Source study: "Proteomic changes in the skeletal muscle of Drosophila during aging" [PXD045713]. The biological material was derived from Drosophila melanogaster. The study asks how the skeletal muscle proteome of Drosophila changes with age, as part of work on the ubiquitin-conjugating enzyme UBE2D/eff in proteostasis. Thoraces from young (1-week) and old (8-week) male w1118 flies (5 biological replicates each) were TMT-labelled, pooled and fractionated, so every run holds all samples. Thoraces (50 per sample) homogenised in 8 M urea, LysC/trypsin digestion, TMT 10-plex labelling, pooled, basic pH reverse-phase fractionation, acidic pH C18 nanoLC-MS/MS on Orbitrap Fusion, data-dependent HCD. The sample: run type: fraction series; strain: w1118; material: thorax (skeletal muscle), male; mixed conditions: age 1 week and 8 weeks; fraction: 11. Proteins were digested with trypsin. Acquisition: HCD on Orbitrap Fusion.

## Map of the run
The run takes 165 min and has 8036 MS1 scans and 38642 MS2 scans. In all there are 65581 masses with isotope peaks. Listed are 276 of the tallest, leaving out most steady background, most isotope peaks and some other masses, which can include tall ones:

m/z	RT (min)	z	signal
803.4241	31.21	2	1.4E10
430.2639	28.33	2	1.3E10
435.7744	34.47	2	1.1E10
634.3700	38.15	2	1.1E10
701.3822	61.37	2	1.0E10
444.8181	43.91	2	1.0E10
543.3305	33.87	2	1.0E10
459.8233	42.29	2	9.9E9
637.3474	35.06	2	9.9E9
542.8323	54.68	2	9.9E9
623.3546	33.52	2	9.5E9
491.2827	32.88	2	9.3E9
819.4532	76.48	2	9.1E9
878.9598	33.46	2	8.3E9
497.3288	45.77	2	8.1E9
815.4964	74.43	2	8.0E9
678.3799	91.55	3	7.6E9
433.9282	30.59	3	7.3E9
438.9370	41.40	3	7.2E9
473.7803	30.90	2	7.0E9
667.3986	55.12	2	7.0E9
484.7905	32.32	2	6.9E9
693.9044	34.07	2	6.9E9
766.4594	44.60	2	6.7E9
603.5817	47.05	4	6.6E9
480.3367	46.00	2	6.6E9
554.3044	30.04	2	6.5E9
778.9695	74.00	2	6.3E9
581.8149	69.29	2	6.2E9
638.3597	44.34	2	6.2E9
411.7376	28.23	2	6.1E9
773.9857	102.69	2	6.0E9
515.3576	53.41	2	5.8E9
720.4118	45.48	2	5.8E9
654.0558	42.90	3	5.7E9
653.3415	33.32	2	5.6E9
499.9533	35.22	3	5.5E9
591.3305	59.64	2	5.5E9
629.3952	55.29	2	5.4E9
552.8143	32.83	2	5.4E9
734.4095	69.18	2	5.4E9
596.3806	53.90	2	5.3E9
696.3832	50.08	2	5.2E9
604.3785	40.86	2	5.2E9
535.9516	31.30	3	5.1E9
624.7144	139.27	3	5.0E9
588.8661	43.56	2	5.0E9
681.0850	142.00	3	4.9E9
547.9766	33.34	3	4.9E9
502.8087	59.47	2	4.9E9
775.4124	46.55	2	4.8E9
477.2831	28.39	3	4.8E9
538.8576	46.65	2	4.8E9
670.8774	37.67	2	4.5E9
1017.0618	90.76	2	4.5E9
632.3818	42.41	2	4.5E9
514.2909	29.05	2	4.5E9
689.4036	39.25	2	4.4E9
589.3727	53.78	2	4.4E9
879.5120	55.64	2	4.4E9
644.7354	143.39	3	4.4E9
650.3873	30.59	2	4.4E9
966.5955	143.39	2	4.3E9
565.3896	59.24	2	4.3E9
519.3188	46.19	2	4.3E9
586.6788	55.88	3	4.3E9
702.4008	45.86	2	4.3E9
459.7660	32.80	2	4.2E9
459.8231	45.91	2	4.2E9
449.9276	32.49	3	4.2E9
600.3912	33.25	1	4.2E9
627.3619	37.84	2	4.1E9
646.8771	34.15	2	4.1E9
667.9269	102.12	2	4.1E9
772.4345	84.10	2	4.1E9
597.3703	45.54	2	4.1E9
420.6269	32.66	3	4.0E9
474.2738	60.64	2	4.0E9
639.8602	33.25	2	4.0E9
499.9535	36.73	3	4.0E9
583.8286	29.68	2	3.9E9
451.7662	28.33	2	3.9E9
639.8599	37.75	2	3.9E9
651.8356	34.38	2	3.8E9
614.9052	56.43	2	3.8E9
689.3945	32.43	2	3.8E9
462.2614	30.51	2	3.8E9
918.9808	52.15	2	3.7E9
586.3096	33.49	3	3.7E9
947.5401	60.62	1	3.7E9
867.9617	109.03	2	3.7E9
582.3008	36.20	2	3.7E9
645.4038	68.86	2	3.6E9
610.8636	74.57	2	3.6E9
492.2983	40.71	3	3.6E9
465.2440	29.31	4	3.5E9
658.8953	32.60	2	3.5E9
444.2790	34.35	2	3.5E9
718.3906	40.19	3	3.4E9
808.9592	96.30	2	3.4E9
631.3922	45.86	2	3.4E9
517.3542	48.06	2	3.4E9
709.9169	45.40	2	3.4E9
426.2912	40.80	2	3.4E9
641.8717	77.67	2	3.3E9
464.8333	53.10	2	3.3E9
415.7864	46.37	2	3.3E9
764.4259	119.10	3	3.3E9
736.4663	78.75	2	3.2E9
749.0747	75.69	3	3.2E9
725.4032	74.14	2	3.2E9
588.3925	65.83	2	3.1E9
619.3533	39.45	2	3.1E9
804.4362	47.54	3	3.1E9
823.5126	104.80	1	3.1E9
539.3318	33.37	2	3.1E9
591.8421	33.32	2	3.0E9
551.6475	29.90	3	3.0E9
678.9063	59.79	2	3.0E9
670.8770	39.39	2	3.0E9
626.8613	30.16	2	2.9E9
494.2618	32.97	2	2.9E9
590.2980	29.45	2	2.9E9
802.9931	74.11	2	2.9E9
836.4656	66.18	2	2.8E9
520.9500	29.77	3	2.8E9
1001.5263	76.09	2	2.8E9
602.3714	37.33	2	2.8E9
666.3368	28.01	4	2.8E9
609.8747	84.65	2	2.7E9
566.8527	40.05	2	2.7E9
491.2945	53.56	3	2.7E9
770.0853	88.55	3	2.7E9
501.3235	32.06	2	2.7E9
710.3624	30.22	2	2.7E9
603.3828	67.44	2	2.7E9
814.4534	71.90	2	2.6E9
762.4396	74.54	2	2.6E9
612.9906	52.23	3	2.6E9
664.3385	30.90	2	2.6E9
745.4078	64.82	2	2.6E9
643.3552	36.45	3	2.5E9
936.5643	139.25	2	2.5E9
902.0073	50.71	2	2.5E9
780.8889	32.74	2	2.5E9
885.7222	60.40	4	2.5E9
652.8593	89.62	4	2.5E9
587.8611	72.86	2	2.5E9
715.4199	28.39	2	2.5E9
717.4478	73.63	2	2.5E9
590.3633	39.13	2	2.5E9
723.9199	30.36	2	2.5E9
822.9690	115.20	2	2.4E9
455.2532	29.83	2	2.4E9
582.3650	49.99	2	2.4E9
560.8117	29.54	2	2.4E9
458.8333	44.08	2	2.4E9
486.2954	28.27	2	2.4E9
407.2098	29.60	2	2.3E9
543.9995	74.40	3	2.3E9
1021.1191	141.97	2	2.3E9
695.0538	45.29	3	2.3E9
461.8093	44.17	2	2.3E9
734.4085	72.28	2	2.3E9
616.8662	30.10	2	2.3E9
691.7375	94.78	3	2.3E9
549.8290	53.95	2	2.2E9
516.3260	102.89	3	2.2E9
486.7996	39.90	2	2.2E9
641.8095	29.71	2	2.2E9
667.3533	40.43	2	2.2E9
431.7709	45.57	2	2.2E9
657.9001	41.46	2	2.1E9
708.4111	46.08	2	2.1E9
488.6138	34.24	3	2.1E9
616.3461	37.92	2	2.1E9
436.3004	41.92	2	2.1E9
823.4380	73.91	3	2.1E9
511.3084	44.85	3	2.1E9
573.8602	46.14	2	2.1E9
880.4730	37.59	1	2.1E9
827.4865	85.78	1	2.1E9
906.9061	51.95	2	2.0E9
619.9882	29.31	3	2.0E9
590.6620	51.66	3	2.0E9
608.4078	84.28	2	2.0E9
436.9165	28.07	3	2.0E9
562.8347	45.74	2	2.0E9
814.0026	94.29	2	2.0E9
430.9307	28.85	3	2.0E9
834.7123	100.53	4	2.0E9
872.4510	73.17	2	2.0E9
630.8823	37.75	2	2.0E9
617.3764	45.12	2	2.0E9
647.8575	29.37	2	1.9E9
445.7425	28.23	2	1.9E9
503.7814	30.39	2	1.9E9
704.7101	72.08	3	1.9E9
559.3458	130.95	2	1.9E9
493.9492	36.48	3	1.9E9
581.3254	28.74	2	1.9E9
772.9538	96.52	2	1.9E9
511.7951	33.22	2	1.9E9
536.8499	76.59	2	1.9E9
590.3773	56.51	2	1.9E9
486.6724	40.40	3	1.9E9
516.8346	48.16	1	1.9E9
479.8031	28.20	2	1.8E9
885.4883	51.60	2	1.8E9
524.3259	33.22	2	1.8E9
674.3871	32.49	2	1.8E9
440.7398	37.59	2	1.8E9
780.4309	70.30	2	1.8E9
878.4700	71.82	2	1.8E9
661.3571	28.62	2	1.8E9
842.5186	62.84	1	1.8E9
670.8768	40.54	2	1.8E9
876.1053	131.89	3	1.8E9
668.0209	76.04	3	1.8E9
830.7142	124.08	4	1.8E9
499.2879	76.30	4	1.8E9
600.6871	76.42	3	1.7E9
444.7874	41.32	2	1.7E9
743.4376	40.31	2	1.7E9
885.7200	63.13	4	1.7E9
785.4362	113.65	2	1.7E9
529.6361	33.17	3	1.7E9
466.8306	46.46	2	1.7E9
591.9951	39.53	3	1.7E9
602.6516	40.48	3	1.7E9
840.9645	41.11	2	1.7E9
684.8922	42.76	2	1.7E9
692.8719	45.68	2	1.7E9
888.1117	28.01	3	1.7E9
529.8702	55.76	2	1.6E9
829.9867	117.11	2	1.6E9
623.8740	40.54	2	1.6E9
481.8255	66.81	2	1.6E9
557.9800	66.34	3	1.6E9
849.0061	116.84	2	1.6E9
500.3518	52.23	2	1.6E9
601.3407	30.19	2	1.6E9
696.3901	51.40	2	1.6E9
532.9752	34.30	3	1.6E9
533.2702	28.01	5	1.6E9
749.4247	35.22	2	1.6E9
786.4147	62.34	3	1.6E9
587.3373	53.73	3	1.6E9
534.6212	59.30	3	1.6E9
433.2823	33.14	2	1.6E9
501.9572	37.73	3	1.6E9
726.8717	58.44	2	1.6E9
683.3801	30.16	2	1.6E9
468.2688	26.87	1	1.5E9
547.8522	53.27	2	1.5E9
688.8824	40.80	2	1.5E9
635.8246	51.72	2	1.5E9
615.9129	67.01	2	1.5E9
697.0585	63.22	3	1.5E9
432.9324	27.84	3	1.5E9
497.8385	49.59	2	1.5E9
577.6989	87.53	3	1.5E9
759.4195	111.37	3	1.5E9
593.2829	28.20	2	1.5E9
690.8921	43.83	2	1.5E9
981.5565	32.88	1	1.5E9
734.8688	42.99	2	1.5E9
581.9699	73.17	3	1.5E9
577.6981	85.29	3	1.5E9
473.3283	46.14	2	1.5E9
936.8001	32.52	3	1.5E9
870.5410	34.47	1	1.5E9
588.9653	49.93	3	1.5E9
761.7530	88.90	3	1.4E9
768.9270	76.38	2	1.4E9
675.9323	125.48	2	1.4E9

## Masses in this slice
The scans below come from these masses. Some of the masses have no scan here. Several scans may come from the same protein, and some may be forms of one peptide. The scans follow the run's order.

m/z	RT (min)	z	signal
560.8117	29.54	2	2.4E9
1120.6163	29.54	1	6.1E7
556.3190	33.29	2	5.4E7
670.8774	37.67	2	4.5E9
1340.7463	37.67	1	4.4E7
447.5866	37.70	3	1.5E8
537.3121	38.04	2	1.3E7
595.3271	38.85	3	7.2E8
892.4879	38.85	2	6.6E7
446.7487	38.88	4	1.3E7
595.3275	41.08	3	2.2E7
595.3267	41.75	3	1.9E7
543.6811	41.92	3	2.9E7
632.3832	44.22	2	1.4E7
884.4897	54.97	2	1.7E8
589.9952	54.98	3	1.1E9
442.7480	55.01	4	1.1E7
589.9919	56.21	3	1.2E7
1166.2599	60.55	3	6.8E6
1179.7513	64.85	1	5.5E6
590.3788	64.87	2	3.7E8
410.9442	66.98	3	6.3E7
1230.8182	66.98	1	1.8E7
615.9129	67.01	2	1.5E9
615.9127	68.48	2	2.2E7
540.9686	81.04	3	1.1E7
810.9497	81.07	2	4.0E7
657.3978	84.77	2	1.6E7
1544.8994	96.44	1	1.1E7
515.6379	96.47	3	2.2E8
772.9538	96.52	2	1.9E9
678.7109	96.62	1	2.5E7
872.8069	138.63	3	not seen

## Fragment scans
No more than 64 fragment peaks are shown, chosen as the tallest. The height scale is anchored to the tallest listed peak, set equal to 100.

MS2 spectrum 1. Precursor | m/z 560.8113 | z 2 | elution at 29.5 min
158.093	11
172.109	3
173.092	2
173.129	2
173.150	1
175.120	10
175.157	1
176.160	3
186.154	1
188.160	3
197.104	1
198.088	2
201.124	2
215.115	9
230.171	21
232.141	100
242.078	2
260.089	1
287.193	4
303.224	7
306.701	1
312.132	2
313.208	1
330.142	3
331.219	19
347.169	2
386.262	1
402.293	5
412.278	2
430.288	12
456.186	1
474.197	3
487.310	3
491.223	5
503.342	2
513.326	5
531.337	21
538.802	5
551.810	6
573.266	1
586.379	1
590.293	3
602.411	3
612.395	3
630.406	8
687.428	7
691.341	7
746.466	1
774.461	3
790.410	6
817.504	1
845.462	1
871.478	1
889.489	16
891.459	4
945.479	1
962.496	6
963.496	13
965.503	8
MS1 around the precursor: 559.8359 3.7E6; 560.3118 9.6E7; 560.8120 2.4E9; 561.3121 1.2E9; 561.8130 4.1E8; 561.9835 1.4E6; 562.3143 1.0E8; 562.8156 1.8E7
Marked peaks:
175.120 y1
232.141 y2
347.169 y3
491.223 y5
590.293 y6
691.341 y7
790.410 y8
331.219 b1
430.288 b2
531.337 b3
630.406 b4
687.428 b5
774.461 b6
889.489 b7
158.093 y1-NH3
215.115 y2-NH3
330.142 y3-NH3
474.197 y5-NH3
573.266 y6-NH3
412.278 b2-H2O
513.326 b3-H2O
612.395 b4-H2O
871.478 b7-H2O
303.224 a1
402.293 a2
503.342 a3
602.411 a4
746.466 a6
551.810 parent-H2O++
173.129 int VT-CO
201.124 int VT
242.078 int GSD-H2O
260.089 int GSD
230.171 cleaved tag
Plausible peptides:
#1 [+229.1629]-TVTVGSDGR | near certain, 99%
From: Alpha-amylase B (Amy-d, P81641) (or a close relative)

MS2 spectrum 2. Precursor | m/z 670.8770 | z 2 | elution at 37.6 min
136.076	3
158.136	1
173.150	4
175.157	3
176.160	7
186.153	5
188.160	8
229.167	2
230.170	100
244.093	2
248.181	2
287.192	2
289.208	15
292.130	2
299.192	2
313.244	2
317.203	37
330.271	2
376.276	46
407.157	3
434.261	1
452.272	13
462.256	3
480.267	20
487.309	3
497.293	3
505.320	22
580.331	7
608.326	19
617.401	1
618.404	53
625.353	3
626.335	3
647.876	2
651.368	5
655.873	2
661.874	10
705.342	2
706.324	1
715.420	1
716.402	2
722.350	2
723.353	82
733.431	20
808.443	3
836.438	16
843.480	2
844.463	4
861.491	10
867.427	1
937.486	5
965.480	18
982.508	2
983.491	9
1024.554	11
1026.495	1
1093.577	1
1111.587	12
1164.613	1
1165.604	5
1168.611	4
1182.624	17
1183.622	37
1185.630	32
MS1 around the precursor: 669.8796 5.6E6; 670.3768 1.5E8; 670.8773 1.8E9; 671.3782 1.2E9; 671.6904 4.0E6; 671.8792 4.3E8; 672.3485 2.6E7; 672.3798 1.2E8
Marked peaks:
376.276 y1
505.320 y2
618.404 y3
733.431 y4
861.491 y5
1024.554 y6
317.203 b1
480.267 b2
608.326 b3
723.353 b4
836.438 b5
965.480 b6
487.309 y2-H2O
715.420 y4-H2O
716.402 y4-NH3
843.480 y5-H2O
844.463 y5-NH3
462.256 b2-H2O
705.342 b4-H2O
706.324 b4-NH3
289.208 a1
452.272 a2
580.331 a3
808.443 a5
937.486 a6
661.874 parent-H2O++
244.093 int QD
292.130 int YQ
407.157 int YQD
136.076 Y immonium
230.170 cleaved tag
Plausible peptides:
#1 [+229.1629]-SYQDLEK[+229.1629] | near certain, 99%
From: FI04632p (nrv3, Q7JS69)

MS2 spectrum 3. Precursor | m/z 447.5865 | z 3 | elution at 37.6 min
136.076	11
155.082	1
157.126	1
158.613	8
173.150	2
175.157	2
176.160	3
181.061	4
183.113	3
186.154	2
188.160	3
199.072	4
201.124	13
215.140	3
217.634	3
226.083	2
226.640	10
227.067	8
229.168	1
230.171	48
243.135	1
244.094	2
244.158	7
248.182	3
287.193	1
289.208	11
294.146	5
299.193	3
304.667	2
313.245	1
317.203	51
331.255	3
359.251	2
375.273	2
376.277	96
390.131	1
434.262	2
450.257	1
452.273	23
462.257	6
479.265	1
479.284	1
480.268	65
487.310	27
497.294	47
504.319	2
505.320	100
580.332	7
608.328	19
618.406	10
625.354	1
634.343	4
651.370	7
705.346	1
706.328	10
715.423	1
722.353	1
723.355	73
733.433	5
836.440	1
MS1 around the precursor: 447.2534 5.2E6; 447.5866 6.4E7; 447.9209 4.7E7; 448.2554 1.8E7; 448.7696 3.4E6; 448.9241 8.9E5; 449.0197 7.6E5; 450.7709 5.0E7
Same neutral mass as scan 2, in a different charge state and at about the same time. Shared peaks include scan 2's b2, b3, b4, b5, y1, y2, y3 and y4.
Marked peaks:
376.277 y1
505.320 y2
618.406 y3
733.433 y4
317.203 b1
480.268 b2
608.328 b3
723.355 b4
836.440 b5
359.251 y1-NH3
487.310 y2-H2O
244.158 y2-H2O++
715.423 y4-H2O
462.257 b2-H2O
705.346 b4-H2O
706.328 b4-NH3
289.208 a1
452.273 a2
580.332 a3
215.140 int LE-CO
243.135 int LE
244.094 int QD
136.076 Y immonium
230.171 cleaved tag
Plausible peptides:
#1 [+229.1629]-SYQDLEK[+229.1629] | near certain, 99%
From: FI04632p (nrv3, Q7JS69)

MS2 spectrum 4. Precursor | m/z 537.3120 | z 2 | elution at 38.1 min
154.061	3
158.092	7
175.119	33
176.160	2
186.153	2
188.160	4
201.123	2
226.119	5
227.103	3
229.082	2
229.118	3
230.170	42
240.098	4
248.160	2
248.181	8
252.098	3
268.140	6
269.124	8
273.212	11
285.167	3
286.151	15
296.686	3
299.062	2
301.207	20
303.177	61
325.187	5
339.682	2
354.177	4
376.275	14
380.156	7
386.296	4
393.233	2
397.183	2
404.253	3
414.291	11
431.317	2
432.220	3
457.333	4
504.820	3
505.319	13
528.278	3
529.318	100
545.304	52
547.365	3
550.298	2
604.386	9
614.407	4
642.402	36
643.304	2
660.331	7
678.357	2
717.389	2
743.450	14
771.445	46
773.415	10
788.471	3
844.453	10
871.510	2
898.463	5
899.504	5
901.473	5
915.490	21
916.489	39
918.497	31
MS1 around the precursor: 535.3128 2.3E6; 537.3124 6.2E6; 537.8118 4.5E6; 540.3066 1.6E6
Marked peaks:
175.119 y1
303.177 y2
432.220 y3
545.304 y4
660.331 y5
773.415 y6
301.207 b1
414.291 b2
529.318 b3
642.402 b4
771.445 b5
899.504 b6
158.092 y1-NH3
285.167 y2-H2O
286.151 y2-NH3
528.278 y4-NH3
643.304 y5-NH3
273.212 a1
386.296 a2
614.407 a4
743.450 a5
871.510 a6
201.123 int LD-CO
229.118 int LD
230.170 cleaved tag
Plausible peptides:
#1 [+229.1629]-ALDLEQR | near certain, 99%
From: LD27322p (Dmel\CG6005, Q9VE12)

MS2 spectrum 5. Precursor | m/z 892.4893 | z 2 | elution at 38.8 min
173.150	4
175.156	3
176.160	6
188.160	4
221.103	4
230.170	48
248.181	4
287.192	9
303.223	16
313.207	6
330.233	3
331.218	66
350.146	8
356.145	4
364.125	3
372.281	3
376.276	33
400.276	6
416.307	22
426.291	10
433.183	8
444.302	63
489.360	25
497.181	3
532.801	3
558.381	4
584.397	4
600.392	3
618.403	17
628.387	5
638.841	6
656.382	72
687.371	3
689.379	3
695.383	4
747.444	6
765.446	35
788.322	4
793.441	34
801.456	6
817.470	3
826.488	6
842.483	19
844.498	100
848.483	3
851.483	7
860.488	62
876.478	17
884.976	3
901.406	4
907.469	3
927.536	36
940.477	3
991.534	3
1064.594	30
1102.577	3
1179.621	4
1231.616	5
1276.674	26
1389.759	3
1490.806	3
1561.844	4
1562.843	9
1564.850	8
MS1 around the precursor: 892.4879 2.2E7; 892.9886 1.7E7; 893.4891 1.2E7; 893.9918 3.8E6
Marked peaks:
376.276 y1
489.360 y2
618.403 y3
747.444 y4
844.498 y5
991.534 y6
331.218 b1
444.302 b2
656.382 b4
793.441 b5
940.477 b6
600.392 y3-H2O
826.488 y5-H2O
927.536 y6-CH4SO
1064.594 y7-CH4SO
1179.621 y8-CH4SO
1276.674 y9-CH4SO
1389.759 y10-CH4SO
426.291 b2-H2O
876.478 b6-CH4SO
1102.577 b8-CH4SO
1231.616 b9-CH4SO
303.223 a1
416.307 a2
628.387 a4
765.446 a5
860.488 parent-CH4SO++
350.146 int PDH
356.145 int PEE
497.181 int PDHM[+15.9949]
230.170 cleaved tag
Plausible peptides:
#1 [+229.1629]-TLPDHM[+15.9949]PEELK[+229.1629] | near certain, 99%
From: FI04632p (nrv3, Q7JS69)

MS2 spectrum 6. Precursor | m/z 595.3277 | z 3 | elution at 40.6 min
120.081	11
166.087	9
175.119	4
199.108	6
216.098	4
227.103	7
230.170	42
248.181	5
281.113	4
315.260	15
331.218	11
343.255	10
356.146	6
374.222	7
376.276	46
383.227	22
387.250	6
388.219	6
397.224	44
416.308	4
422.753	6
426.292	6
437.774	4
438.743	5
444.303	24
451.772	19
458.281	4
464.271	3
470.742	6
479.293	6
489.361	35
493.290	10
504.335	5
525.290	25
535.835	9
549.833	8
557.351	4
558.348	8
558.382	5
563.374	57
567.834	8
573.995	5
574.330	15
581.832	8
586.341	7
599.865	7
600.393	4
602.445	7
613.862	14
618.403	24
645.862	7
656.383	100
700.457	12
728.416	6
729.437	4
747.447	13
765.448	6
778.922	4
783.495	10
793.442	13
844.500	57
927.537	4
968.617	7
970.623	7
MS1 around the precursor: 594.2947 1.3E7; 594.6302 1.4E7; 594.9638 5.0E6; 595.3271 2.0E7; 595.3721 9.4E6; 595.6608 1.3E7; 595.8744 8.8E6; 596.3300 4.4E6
Same neutral mass as scan 5, at another charge, but 2 min later. Shared peaks include that scan's b2, b4, b5, y1, y2, y3, y4 and y5.
Marked peaks:
376.276 y1
489.361 y2
618.403 y3
747.447 y4
844.500 y5
422.753 y5++
331.218 b1
444.303 b2
656.383 b4
793.442 b5
397.224 b5++
470.742 b6++
600.393 y3-H2O
729.437 y4-H2O
927.537 y6-CH4SO
426.292 b2-H2O
388.219 b5-H2O++
416.308 a2
765.448 a5
573.995 parent-CH4SO+++
199.108 int PE-CO
227.103 int PE
356.146 int PEE
230.170 cleaved tag
Plausible peptides:
#1 [+229.1629]-TLPDHM[+15.9949]PEELK[+229.1629] | near certain, 99%
From: FI04632p (nrv3, Q7JS69)

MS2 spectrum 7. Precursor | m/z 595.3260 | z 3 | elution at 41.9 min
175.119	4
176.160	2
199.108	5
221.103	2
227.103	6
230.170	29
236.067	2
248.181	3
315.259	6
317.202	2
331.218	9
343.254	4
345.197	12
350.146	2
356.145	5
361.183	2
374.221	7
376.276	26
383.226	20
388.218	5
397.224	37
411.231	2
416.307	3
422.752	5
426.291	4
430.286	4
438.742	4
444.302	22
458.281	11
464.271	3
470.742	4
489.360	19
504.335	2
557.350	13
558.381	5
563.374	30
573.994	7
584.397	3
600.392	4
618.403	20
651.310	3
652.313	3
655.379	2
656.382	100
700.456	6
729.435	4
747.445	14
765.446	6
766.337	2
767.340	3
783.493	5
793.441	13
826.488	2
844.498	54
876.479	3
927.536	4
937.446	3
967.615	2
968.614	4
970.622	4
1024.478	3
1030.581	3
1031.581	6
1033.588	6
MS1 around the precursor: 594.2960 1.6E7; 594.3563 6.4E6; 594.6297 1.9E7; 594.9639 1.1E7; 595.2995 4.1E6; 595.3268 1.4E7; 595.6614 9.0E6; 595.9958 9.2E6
The same precursor as scan 6. The peaks in common include that scan's b5++, b6++, y1, y2, y3, y4, y5 and y5++.
Marked peaks:
376.276 y1
489.360 y2
618.403 y3
747.445 y4
844.498 y5
422.752 y5++
331.218 b1
444.302 b2
656.382 b4
793.441 b5
397.224 b5++
470.742 b6++
600.392 y3-H2O
729.435 y4-H2O
826.488 y5-H2O
927.536 y6-CH4SO
426.291 b2-H2O
388.218 b5-H2O++
876.479 b6-CH4SO
416.307 a2
765.446 a5
573.994 parent-CH4SO+++
199.108 int PE-CO
227.103 int PE
350.146 int PDH
356.145 int PEE
230.170 cleaved tag
Plausible peptides:
#1 [+229.1629]-TLPDHM[+15.9949]PEELK[+229.1629] | near certain, 99%
From: FI04632p (nrv3, Q7JS69)

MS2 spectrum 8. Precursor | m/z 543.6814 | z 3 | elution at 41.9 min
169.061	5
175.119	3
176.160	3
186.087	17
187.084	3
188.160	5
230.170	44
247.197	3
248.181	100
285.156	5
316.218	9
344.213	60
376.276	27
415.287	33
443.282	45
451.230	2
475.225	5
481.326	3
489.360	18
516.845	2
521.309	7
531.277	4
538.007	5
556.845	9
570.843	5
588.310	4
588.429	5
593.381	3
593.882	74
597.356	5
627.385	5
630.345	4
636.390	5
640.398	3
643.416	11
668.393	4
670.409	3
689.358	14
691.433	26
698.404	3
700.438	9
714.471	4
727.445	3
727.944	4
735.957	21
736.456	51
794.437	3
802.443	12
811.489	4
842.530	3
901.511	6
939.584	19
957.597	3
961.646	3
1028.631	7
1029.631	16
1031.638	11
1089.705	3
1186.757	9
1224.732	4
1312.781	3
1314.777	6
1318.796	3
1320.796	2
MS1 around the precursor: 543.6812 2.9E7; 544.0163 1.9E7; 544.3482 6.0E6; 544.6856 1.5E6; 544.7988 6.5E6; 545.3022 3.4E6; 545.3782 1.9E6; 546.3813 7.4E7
Marked peaks:
376.276 y1
961.646 y4
481.326 y4++
1089.705 y5
1186.757 y6
593.882 y6++
643.416 y7++
344.213 b1
443.282 b2
668.393 b4
627.385 b7++
316.218 a1
415.287 a2
640.398 a4
538.007 parent-NH3+++
811.489 int PQIK[+229.1629]D
230.170 cleaved tag
Plausible peptides:
#1 [+229.1629]-NVPQIK[+229.1629]DK[+229.1629] | near certain, 99%
From: General odorant-binding protein 56h (Obp56h, Q9V8Y9)

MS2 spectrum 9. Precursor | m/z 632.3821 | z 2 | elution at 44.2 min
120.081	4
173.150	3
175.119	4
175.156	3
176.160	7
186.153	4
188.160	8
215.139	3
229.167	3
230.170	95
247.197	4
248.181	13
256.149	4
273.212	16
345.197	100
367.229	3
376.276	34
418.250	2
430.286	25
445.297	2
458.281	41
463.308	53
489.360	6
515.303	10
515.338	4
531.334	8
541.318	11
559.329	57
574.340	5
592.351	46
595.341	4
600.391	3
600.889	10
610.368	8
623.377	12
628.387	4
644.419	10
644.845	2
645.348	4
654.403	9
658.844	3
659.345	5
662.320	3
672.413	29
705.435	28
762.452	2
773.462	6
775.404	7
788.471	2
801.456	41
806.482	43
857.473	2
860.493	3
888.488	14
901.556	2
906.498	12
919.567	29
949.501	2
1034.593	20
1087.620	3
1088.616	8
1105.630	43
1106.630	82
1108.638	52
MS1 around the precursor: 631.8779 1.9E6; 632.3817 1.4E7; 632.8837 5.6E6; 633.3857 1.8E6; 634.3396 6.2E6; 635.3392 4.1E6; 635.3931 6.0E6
Marked peaks:
376.276 y1
463.308 y2
592.351 y3
705.435 y4
806.482 y5
919.567 y6
345.197 b1
458.281 b2
559.329 b3
672.413 b4
801.456 b5
888.488 b6
445.297 y2-H2O
574.340 y3-H2O
788.471 y5-H2O
901.556 y6-H2O
541.318 b3-H2O
654.403 b4-H2O
430.286 a2
531.334 a3
644.419 a4
773.462 a5
860.493 a6
623.377 parent-H2O++
215.139 int IT
230.170 cleaved tag
Plausible peptides:
#1 [+229.1629]-DITIESK[+229.1629] | near certain, 99%
From: AT12926p (Trax-RB, D0IQD7)

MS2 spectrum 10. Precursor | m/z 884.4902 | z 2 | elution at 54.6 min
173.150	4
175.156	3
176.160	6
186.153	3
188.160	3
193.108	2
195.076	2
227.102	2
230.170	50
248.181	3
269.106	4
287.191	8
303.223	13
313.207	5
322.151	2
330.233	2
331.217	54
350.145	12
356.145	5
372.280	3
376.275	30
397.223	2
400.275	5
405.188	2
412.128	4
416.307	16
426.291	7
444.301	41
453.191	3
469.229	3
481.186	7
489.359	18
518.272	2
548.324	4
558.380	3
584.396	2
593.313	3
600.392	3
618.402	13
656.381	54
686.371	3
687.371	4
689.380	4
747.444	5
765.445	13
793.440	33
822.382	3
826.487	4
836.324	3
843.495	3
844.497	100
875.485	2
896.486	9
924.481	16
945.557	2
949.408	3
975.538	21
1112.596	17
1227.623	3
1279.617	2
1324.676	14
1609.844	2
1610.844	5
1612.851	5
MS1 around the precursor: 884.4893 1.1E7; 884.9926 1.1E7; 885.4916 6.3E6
Against scan 7, the neutral mass is about 15.99 Da lighter. Shared peaks include that scan's b4, b5, b5++, y1, y2, y3, y4 and y5.
Marked peaks:
376.275 y1
489.359 y2
618.402 y3
747.444 y4
844.497 y5
975.538 y6
1112.596 y7
1227.623 y8
1324.676 y9
331.217 b1
444.301 b2
656.381 b4
793.440 b5
397.223 b5++
924.481 b6
1279.617 b9
600.392 y3-H2O
826.487 y5-H2O
426.291 b2-H2O
303.223 a1
416.307 a2
765.445 a5
896.486 a6
875.485 parent-H2O++
227.102 int PE
269.106 int HM
350.145 int PDH
356.145 int PEE
469.229 int PEEL
481.186 int PDHM
230.170 cleaved tag
Plausible peptides:
#1 [+229.1629]-TLPDHMPEELK[+229.1629] | near certain, 99%
From: FI04632p (nrv3, Q7JS69)

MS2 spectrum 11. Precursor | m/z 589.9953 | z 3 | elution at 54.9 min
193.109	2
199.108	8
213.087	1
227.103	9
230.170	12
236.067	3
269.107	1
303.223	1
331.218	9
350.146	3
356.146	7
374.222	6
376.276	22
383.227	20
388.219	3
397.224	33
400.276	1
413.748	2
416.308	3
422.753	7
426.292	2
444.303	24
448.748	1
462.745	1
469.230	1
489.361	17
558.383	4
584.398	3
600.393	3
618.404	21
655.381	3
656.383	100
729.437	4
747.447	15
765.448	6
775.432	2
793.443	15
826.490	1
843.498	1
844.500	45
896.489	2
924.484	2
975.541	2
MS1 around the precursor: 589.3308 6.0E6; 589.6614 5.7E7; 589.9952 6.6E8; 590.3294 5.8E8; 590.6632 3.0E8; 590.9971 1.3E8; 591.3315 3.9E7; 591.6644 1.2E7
The same neutral mass as scan 10, at another charge and at about the same time. Recurring here: that scan's b5++, b6, y1, y2, y3, y4, y5 and y6.
Marked peaks:
376.276 y1
489.361 y2
618.404 y3
747.447 y4
844.500 y5
422.753 y5++
975.541 y6
331.218 b1
444.303 b2
656.383 b4
793.443 b5
397.224 b5++
924.484 b6
462.745 b6++
600.393 y3-H2O
729.437 y4-H2O
826.490 y5-H2O
413.748 y5-H2O++
426.292 b2-H2O
775.432 b5-H2O
388.219 b5-H2O++
303.223 a1
416.308 a2
765.448 a5
896.489 a6
199.108 int PE-CO
213.087 int PD
227.103 int PE
269.107 int HM
350.146 int PDH
356.146 int PEE
469.230 int PEEL
230.170 cleaved tag
Plausible peptides:
#1 [+229.1629]-TLPDHMPEELK[+229.1629] | near certain, 99%
From: FI04632p (nrv3, Q7JS69)

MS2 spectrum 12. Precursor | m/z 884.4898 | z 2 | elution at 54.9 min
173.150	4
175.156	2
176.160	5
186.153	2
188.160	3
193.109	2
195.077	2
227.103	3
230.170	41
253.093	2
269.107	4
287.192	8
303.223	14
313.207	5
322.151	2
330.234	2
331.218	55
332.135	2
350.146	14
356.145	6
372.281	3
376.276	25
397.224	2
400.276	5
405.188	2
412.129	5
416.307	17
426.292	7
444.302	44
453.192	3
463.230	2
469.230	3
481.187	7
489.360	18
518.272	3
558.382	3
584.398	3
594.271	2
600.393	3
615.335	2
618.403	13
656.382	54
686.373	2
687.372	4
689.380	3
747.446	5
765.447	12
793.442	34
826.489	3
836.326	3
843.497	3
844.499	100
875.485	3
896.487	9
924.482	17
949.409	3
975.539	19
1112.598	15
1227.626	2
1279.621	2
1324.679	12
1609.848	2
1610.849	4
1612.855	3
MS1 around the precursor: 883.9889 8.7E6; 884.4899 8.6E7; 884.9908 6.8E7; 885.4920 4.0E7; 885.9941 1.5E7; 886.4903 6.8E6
Same precursor as scan 10 and at about the same time. The peaks in common include that scan's y2, y3, y4, y5, y6, y7, y8 and y9.
Marked peaks:
376.276 y1
489.360 y2
618.403 y3
747.446 y4
844.499 y5
975.539 y6
1112.598 y7
1227.626 y8
1324.679 y9
331.218 b1
444.302 b2
656.382 b4
793.442 b5
397.224 b5++
924.482 b6
1279.621 b9
600.393 y3-H2O
826.489 y5-H2O
426.292 b2-H2O
303.223 a1
416.307 a2
765.447 a5
896.487 a6
875.485 parent-H2O++
227.103 int PE
253.093 int DH
269.107 int HM
350.146 int PDH
356.145 int PEE
463.230 int LPDH
469.230 int PEEL
481.187 int PDHM
230.170 cleaved tag
Plausible peptides:
#1 [+229.1629]-TLPDHMPEELK[+229.1629] | near certain, 99%
From: FI04632p (nrv3, Q7JS69)

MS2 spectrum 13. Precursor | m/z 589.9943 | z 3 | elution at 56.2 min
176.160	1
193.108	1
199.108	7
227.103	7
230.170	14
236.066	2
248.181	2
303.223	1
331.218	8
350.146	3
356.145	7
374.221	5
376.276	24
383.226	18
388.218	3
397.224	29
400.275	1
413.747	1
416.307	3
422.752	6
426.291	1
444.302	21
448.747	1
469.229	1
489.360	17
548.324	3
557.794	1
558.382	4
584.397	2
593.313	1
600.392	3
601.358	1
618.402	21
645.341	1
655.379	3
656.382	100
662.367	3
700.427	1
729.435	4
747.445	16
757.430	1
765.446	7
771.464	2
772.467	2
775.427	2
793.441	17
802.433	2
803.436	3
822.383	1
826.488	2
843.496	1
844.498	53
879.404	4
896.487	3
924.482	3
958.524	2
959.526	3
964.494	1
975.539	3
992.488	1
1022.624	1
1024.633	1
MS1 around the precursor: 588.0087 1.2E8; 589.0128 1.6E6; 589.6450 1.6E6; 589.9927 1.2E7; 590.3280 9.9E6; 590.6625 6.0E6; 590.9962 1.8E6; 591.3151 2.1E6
Same precursor as scan 11. Shared peaks include scan 11's b6, y1, y2, y3, y4, y5, y5++ and y6.
Marked peaks:
376.276 y1
489.360 y2
618.402 y3
747.445 y4
844.498 y5
422.752 y5++
975.539 y6
331.218 b1
444.302 b2
656.382 b4
793.441 b5
397.224 b5++
924.482 b6
600.392 y3-H2O
729.435 y4-H2O
826.488 y5-H2O
413.747 y5-H2O++
426.291 b2-H2O
775.427 b5-H2O
388.218 b5-H2O++
303.223 a1
416.307 a2
765.446 a5
896.487 a6
199.108 int PE-CO
227.103 int PE
350.146 int PDH
356.145 int PEE
469.229 int PEEL
230.170 cleaved tag
Plausible peptides:
#1 [+229.1629]-TLPDHMPEELK[+229.1629] | near certain, 99%
From: FI04632p (nrv3, Q7JS69)

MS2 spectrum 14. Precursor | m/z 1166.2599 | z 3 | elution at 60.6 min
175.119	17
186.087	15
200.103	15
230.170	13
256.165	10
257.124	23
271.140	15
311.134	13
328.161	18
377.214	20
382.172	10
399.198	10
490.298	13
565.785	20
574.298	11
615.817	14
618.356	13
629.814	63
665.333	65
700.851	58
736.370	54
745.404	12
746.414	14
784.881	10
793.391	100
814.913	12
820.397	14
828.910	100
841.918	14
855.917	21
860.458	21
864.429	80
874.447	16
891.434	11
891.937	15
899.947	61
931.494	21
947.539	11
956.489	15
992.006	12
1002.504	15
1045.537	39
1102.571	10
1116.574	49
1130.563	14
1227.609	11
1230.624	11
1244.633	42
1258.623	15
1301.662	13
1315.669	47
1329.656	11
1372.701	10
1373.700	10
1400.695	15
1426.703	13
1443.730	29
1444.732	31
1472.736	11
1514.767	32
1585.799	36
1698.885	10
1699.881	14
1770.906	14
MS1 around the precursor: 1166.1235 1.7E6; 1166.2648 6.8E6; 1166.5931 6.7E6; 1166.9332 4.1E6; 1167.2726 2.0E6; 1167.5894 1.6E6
Marked peaks:
175.119 y1
377.214 y3
490.298 y4
618.356 y5
746.414 y6
860.458 y7
931.494 y8
1045.537 y9
1116.574 y10
1244.633 y11
1315.669 y12
1443.730 y13
1514.767 y14
1698.885 y16
745.404 b4
874.447 b5
1002.504 b6
1130.563 b7
565.785 b7++
1258.623 b8
629.814 b8++
1329.656 b9
665.333 b9++
1400.695 b10
700.851 b10++
736.370 b11++
793.391 b12++
828.910 b13++
864.429 b14++
899.947 b15++
956.489 b16++
992.006 b17++
1227.609 y11-NH3
1426.703 y13-NH3
784.881 b12-NH3++
820.397 b13-NH3++
855.917 b14-NH3++
891.434 b15-NH3++
1102.571 a7
1230.624 a8
1301.662 a9
1372.701 a10
186.087 int AN
200.103 int QA
256.165 int AAI
257.124 int QQ
271.140 int QAA
328.161 int QQA
399.198 int QQAA
230.170 cleaved tag
891.937 b15-NH3++ M+1
1373.700 a10 M+1
1444.732 y13 M+1
1699.881 y16 M+1
Plausible peptides:
#1 [+229.1629]-RTEEEQQQAAANAAAIAAQAQANANQQLTTR | near certain, 99%
From: BcDNA.GH06032 (BcDNA.GH06032, Q9Y139)

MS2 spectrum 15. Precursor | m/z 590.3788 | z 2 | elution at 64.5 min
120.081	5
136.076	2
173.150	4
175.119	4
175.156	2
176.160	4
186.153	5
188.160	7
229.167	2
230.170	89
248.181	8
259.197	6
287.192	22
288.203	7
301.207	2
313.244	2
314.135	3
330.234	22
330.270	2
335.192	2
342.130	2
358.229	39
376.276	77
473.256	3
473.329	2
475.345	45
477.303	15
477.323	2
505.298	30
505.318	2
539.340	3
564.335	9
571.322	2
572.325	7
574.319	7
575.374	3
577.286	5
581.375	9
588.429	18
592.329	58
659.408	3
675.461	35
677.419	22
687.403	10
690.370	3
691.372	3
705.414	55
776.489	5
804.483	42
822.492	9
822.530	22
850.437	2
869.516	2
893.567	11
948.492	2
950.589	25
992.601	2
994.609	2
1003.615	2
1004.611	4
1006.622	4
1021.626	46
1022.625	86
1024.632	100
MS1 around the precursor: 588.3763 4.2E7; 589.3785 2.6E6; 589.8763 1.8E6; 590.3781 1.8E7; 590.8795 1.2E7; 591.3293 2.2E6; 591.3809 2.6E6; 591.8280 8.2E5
Marked peaks:
376.276 y1
475.345 y2
588.429 y3
675.461 y4
822.530 y5
893.567 y6
287.192 b1
358.229 b2
505.298 b3
592.329 b4
705.414 b5
804.483 b6
574.319 b4-H2O
687.403 b5-H2O
259.197 a1
330.234 a2
477.303 a3
564.335 a4
677.419 a5
776.489 a6
581.375 parent-H2O++
120.081 F immonium
230.170 cleaved tag
Plausible peptides:
#1 [+229.1629]-GAFSIVK[+229.1629] | near certain, 99%
From: Calcium/calmodulin-dependent protein kinase type II alpha chain (CaMKII, Q00168)

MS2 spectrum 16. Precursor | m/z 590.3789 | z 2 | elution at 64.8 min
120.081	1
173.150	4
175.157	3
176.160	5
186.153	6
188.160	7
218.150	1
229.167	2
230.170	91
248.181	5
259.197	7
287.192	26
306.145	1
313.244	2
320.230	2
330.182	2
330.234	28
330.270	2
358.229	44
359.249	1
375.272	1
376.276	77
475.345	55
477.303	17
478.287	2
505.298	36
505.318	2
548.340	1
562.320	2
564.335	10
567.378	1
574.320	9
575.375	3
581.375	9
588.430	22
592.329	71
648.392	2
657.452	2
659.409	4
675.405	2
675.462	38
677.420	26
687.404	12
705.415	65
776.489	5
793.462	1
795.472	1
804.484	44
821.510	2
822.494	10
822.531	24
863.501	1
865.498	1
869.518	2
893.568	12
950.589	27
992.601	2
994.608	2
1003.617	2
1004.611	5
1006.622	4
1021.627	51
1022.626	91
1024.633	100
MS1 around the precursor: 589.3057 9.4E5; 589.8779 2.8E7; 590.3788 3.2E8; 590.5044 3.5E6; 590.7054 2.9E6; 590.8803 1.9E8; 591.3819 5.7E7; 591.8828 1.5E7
Same precursor as scan 15 and at about the same time. Recurring here: that scan's b5, b6, y1, y2, y3, y4, y5 and y6.
Marked peaks:
376.276 y1
475.345 y2
588.430 y3
675.462 y4
822.531 y5
893.568 y6
287.192 b1
358.229 b2
505.298 b3
592.329 b4
705.415 b5
804.484 b6
359.249 y1-NH3
657.452 y4-H2O
574.320 b4-H2O
687.404 b5-H2O
259.197 a1
330.234 a2
477.303 a3
564.335 a4
677.420 a5
776.489 a6
581.375 parent-H2O++
306.145 int AFS
120.081 F immonium
230.170 cleaved tag
Plausible peptides:
#1 [+229.1629]-GAFSIVK[+229.1629] | near certain, 99%
From: Calcium/calmodulin-dependent protein kinase type II alpha chain (CaMKII, Q00168)

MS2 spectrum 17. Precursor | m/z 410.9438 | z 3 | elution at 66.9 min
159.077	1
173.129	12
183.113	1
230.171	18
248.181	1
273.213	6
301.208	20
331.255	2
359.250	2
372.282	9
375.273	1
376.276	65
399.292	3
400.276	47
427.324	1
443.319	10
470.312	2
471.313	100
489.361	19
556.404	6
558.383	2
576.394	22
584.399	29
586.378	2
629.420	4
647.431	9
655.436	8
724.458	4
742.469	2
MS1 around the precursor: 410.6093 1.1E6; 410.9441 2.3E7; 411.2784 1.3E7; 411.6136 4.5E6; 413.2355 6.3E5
Marked peaks:
376.276 y1
489.361 y2
576.394 y3
647.431 y4
301.208 b1
400.276 b2
471.313 b3
584.399 b4
655.436 b5
742.469 b6
359.250 y1-NH3
558.383 y3-H2O
629.420 y4-H2O
724.458 b6-H2O
273.213 a1
372.282 a2
443.319 a3
556.404 a4
159.077 int AS
230.171 cleaved tag
Plausible peptides:
#1 [+229.1629]-AVAIASLK[+229.1629] | near certain, 99%
From: dihydrolipoyllysine-residue acetyltransferase (Dlat, Q9VM14)

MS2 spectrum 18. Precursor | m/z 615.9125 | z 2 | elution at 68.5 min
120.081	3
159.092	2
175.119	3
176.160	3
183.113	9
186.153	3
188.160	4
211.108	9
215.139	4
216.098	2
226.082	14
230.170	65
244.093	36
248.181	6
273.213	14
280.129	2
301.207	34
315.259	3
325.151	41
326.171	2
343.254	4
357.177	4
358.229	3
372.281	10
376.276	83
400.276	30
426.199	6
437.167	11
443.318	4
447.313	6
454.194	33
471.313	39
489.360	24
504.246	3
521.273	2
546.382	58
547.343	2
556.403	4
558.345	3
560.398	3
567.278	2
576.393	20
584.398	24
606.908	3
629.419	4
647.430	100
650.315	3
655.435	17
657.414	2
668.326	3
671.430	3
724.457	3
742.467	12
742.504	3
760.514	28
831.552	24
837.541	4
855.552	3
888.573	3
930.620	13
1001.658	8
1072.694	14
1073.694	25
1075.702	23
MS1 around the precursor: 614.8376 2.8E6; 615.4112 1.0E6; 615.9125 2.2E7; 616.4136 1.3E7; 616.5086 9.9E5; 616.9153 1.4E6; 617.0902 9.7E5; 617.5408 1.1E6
Same neutral mass as scan 17, in a different charge state, but 2 min later. Recurring here: that scan's b3, b4, b5, b6, y1, y2, y3 and y4.
Marked peaks:
376.276 y1
489.360 y2
576.393 y3
647.430 y4
760.514 y5
831.552 y6
930.620 y7
301.207 b1
400.276 b2
471.313 b3
584.398 b4
655.435 b5
742.467 b6
855.552 b7
629.419 y4-H2O
742.504 y5-H2O
724.457 b6-H2O
837.541 b7-H2O
273.213 a1
372.281 a2
443.318 a3
556.403 a4
606.908 parent-H2O++
230.170 cleaved tag
Plausible peptides:
#1 [+229.1629]-AVAIASLK[+229.1629] | near certain, 99%
From: dihydrolipoyllysine-residue acetyltransferase (Dlat, Q9VM14)

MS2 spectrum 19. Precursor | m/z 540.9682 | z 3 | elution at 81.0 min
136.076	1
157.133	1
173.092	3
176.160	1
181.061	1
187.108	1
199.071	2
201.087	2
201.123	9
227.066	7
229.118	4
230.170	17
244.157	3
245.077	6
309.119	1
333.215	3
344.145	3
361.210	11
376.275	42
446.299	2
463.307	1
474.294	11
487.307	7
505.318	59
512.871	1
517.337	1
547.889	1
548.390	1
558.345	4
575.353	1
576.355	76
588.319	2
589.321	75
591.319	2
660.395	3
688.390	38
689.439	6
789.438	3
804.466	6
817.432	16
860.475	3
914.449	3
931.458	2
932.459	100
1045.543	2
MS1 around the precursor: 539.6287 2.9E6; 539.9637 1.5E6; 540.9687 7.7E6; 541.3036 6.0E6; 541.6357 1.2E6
Marked peaks:
376.275 y1
505.318 y2
689.439 y4
804.466 y5
487.307 b3
558.345 b4
817.432 b7
932.459 b8
244.157 y2-H2O++
1045.543 y8-H2O
914.449 b8-H2O
230.170 cleaved tag
Plausible peptides:
#1 [+229.1629]-IGSASGDDALEK[+229.1629] | very likely, 90%
From: Phosphoserine aminotransferase (Psat, Q9VAN0)

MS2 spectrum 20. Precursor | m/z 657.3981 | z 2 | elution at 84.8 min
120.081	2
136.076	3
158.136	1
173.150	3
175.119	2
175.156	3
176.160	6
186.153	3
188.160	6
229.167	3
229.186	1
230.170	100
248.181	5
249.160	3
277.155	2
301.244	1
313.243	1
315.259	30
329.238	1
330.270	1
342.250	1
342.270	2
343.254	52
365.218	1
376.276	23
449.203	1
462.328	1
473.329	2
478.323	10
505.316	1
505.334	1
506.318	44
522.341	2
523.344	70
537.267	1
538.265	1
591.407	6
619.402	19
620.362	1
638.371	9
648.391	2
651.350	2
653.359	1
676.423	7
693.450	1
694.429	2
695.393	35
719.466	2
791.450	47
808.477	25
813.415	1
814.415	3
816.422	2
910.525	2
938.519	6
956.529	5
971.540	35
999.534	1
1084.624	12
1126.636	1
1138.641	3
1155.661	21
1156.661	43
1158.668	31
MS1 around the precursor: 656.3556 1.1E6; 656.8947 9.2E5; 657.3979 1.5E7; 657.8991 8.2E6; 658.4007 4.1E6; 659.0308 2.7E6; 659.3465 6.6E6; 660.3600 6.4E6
Marked peaks:
376.276 y1
523.344 y2
638.371 y3
695.393 y4
808.477 y5
971.540 y6
343.254 b1
506.318 b2
619.402 b3
676.423 b4
791.450 b5
938.519 b6
505.334 y2-H2O
620.362 y3-H2O
315.259 a1
478.323 a2
591.407 a3
910.525 a6
648.391 parent-H2O++
249.160 int YL-CO
277.155 int YL
449.203 int YLGD
120.081 F immonium
136.076 Y immonium
230.170 cleaved tag
Plausible peptides:
#1 [+229.1629]-LYLGDFK[+229.1629] | near certain, 99%
From: non-specific serine/threonine protein kinase (Tcs5, Q9VRJ6)

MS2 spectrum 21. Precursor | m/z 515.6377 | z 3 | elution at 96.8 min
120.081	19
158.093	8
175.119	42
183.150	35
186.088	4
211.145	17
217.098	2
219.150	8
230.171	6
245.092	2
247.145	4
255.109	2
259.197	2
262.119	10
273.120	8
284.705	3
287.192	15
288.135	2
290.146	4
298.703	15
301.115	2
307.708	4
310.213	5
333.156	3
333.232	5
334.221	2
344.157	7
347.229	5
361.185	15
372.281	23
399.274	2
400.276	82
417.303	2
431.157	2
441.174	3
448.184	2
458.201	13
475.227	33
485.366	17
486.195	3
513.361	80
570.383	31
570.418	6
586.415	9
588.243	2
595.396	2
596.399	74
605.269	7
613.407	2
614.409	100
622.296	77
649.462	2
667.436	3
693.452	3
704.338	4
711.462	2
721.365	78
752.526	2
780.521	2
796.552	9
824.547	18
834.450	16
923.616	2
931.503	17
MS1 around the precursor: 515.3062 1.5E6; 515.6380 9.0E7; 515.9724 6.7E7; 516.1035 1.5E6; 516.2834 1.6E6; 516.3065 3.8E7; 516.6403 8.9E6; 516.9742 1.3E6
Marked peaks:
175.119 y1
290.146 y2
361.185 y3
475.227 y4
622.296 y5
721.365 y6
834.450 y7
931.503 y8
287.192 b1
400.276 b2
513.361 b3
614.409 b4
711.462 b5
824.547 b6
923.616 b7
158.093 y1-NH3
273.120 y2-NH3
344.157 y3-NH3
458.201 y4-NH3
605.269 y5-NH3
704.338 y6-NH3
596.399 b4-H2O
693.452 b5-H2O
259.197 a1
372.281 a2
485.366 a3
586.415 a4
796.552 a6
183.150 int PI-CO
186.088 int NA
211.145 int PI
219.150 int VF-CO
247.145 int VF
262.119 int FN
301.115 int NAD
310.213 int PIV
333.156 int FNA
448.184 int FNAD
120.081 F immonium
230.171 cleaved tag
Plausible peptides:
#1 [+229.1629]-GLITPIVFNADR | near certain, 99%
From: dihydrolipoyllysine-residue acetyltransferase (Dlat, Q9VM14)

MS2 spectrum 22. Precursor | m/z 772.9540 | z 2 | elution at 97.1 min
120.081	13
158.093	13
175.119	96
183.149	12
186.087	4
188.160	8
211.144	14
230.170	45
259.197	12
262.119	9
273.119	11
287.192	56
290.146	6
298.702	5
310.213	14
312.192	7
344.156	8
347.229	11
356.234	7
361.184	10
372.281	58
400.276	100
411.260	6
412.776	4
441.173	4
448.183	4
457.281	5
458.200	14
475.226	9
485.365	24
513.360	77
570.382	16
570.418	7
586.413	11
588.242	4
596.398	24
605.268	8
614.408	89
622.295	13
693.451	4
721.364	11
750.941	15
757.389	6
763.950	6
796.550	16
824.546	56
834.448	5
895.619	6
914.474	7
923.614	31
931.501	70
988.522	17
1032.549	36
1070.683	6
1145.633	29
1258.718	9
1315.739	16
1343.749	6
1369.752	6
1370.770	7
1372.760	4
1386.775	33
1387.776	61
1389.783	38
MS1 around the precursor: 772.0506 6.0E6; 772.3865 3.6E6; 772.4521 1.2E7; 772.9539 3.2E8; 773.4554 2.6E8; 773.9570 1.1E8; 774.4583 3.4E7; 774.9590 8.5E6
Same neutral mass as scan 21, at another charge and at about the same time. Recurring here: scan 21's y1, y2, y3, y4, y5, y6, y7 and y8.
Marked peaks:
175.119 y1
290.146 y2
361.184 y3
475.226 y4
622.295 y5
721.364 y6
834.448 y7
931.501 y8
1032.549 y9
1145.633 y10
1258.718 y11
287.192 b1
400.276 b2
513.360 b3
614.408 b4
824.546 b6
923.614 b7
1070.683 b8
158.093 y1-NH3
273.119 y2-NH3
344.156 y3-NH3
458.200 y4-NH3
605.268 y5-NH3
914.474 y8-NH3
596.398 b4-H2O
693.451 b5-H2O
259.197 a1
372.281 a2
485.365 a3
586.413 a4
796.550 a6
895.619 a7
763.950 parent-H2O++
183.149 int PI-CO
186.087 int NA
211.144 int PI
262.119 int FN
310.213 int PIV
312.192 int ITP
411.260 int TPIV
448.183 int FNAD
457.281 int PIVF
120.081 F immonium
230.170 cleaved tag
Plausible peptides:
#1 [+229.1629]-GLITPIVFNADR | near certain, 99%
From: dihydrolipoyllysine-residue acetyltransferase (Dlat, Q9VM14)

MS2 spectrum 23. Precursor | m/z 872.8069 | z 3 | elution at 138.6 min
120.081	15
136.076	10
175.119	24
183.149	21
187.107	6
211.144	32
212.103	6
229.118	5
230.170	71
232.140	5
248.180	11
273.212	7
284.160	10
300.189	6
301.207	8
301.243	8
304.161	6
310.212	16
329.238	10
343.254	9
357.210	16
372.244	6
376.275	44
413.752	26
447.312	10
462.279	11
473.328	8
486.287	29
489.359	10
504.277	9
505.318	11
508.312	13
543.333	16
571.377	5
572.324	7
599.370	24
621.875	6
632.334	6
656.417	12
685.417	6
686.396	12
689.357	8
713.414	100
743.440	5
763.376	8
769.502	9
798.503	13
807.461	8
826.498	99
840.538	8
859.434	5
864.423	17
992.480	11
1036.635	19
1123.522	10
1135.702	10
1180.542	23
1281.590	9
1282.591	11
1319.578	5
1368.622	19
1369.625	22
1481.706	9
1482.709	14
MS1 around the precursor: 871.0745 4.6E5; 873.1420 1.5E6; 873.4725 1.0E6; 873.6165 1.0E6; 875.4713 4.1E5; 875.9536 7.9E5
Marked peaks:
175.119 y1
304.161 y2
504.277 y4
632.334 y5
763.376 y6
864.423 y7
992.480 y8
1123.522 y9
1180.542 y10
1281.590 y11
1368.622 y12
1481.706 y13
301.207 b1
372.244 b2
486.287 b3
599.370 b4
713.414 b5
826.498 b6
1036.635 b8
1135.702 b9
273.212 a1
571.377 a4
685.417 a5
798.503 a6
183.149 int LP-CO
211.144 int LP
229.118 int VE
300.189 int VIS
310.212 int PLV
230.170 cleaved tag
1282.591 y11 M+1
1369.625 y12 M+1
1482.709 y13 M+1
Plausible peptides:
#1 [+229.1629]-AANLNLPLVISTGMQTMQTVER | near certain, 99%
From: N-acetylneuraminate-9-phosphate synthase (Nans, Q9VG74)

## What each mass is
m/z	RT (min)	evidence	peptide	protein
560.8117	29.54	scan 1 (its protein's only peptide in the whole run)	[+229.1629]-TVTVGSDGR	Amy-d (or a close relative) (rests on one peptide)
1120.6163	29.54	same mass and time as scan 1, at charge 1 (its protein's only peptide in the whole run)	[+229.1629]-TVTVGSDGR	Amy-d (or a close relative) (rests on one peptide)
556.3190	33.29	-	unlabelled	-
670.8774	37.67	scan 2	[+229.1629]-SYQDLEK[+229.1629]	nrv3
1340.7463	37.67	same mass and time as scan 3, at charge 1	[+229.1629]-SYQDLEK[+229.1629]	nrv3
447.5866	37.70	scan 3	[+229.1629]-SYQDLEK[+229.1629]	nrv3
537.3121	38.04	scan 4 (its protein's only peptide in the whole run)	[+229.1629]-ALDLEQR	LD27322p (Q9VE12) (rests on one peptide)
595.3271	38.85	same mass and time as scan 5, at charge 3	[+229.1629]-TLPDHM[+15.9949]PEELK[+229.1629]	nrv3
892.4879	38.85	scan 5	[+229.1629]-TLPDHM[+15.9949]PEELK[+229.1629]	nrv3
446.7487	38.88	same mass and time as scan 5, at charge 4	[+229.1629]-TLPDHM[+15.9949]PEELK[+229.1629]	nrv3
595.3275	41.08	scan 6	[+229.1629]-TLPDHM[+15.9949]PEELK[+229.1629]	nrv3
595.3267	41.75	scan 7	[+229.1629]-TLPDHM[+15.9949]PEELK[+229.1629]	nrv3
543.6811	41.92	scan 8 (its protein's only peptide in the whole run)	[+229.1629]-NVPQIK[+229.1629]DK[+229.1629]	Obp56h (rests on one peptide)
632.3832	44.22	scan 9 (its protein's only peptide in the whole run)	[+229.1629]-DITIESK[+229.1629]	Trax-RB (rests on one peptide)
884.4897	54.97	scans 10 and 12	[+229.1629]-TLPDHMPEELK[+229.1629]	nrv3
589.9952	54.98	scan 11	[+229.1629]-TLPDHMPEELK[+229.1629]	nrv3
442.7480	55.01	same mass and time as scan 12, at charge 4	[+229.1629]-TLPDHMPEELK[+229.1629]	nrv3
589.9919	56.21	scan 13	[+229.1629]-TLPDHMPEELK[+229.1629]	nrv3
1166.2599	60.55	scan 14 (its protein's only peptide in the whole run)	[+229.1629]-RTEEEQQQAAANAAAIAAQAQANANQQLTTR	BcDNA.GH06032 (Q9Y139) (rests on one peptide)
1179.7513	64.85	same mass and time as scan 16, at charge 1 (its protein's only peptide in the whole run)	[+229.1629]-GAFSIVK[+229.1629]	CaMKII (rests on one peptide)
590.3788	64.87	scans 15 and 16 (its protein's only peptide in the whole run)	[+229.1629]-GAFSIVK[+229.1629]	CaMKII (rests on one peptide)
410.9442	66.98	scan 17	[+229.1629]-AVAIASLK[+229.1629]	Dlat
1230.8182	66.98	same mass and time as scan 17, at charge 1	[+229.1629]-AVAIASLK[+229.1629]	Dlat
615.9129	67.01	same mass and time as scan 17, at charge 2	[+229.1629]-AVAIASLK[+229.1629]	Dlat
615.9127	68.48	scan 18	[+229.1629]-AVAIASLK[+229.1629]	Dlat
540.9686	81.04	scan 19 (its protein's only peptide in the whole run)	[+229.1629]-IGSASGDDALEK[+229.1629]	Psat (rests on one peptide)
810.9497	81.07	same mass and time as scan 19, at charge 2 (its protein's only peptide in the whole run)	[+229.1629]-IGSASGDDALEK[+229.1629]	Psat (rests on one peptide)
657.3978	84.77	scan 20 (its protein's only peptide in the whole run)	[+229.1629]-LYLGDFK[+229.1629]	Tcs5 (rests on one peptide)
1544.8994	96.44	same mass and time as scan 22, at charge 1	[+229.1629]-GLITPIVFNADR	Dlat
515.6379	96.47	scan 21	[+229.1629]-GLITPIVFNADR	Dlat
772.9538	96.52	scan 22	[+229.1629]-GLITPIVFNADR	Dlat
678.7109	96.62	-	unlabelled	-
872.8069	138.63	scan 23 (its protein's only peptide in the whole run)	[+229.1629]-AANLNLPLVISTGMQTMQTVER	Nans (rests on one peptide)

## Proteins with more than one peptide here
- Scans 2, 3, 5, 6, 7, 10, 11, 12 and 13: 2 peptides of FI04632p (nrv3, Q7JS69). These scans cover residues 130-136 and 199-209 of its 311 residues.
- Scans 17, 18, 21 and 22: 2 peptides of dihydrolipoyllysine-residue acetyltransferase (Dlat, Q9VM14). These scans cover residues 347-354 and 384-395 of its 512 residues.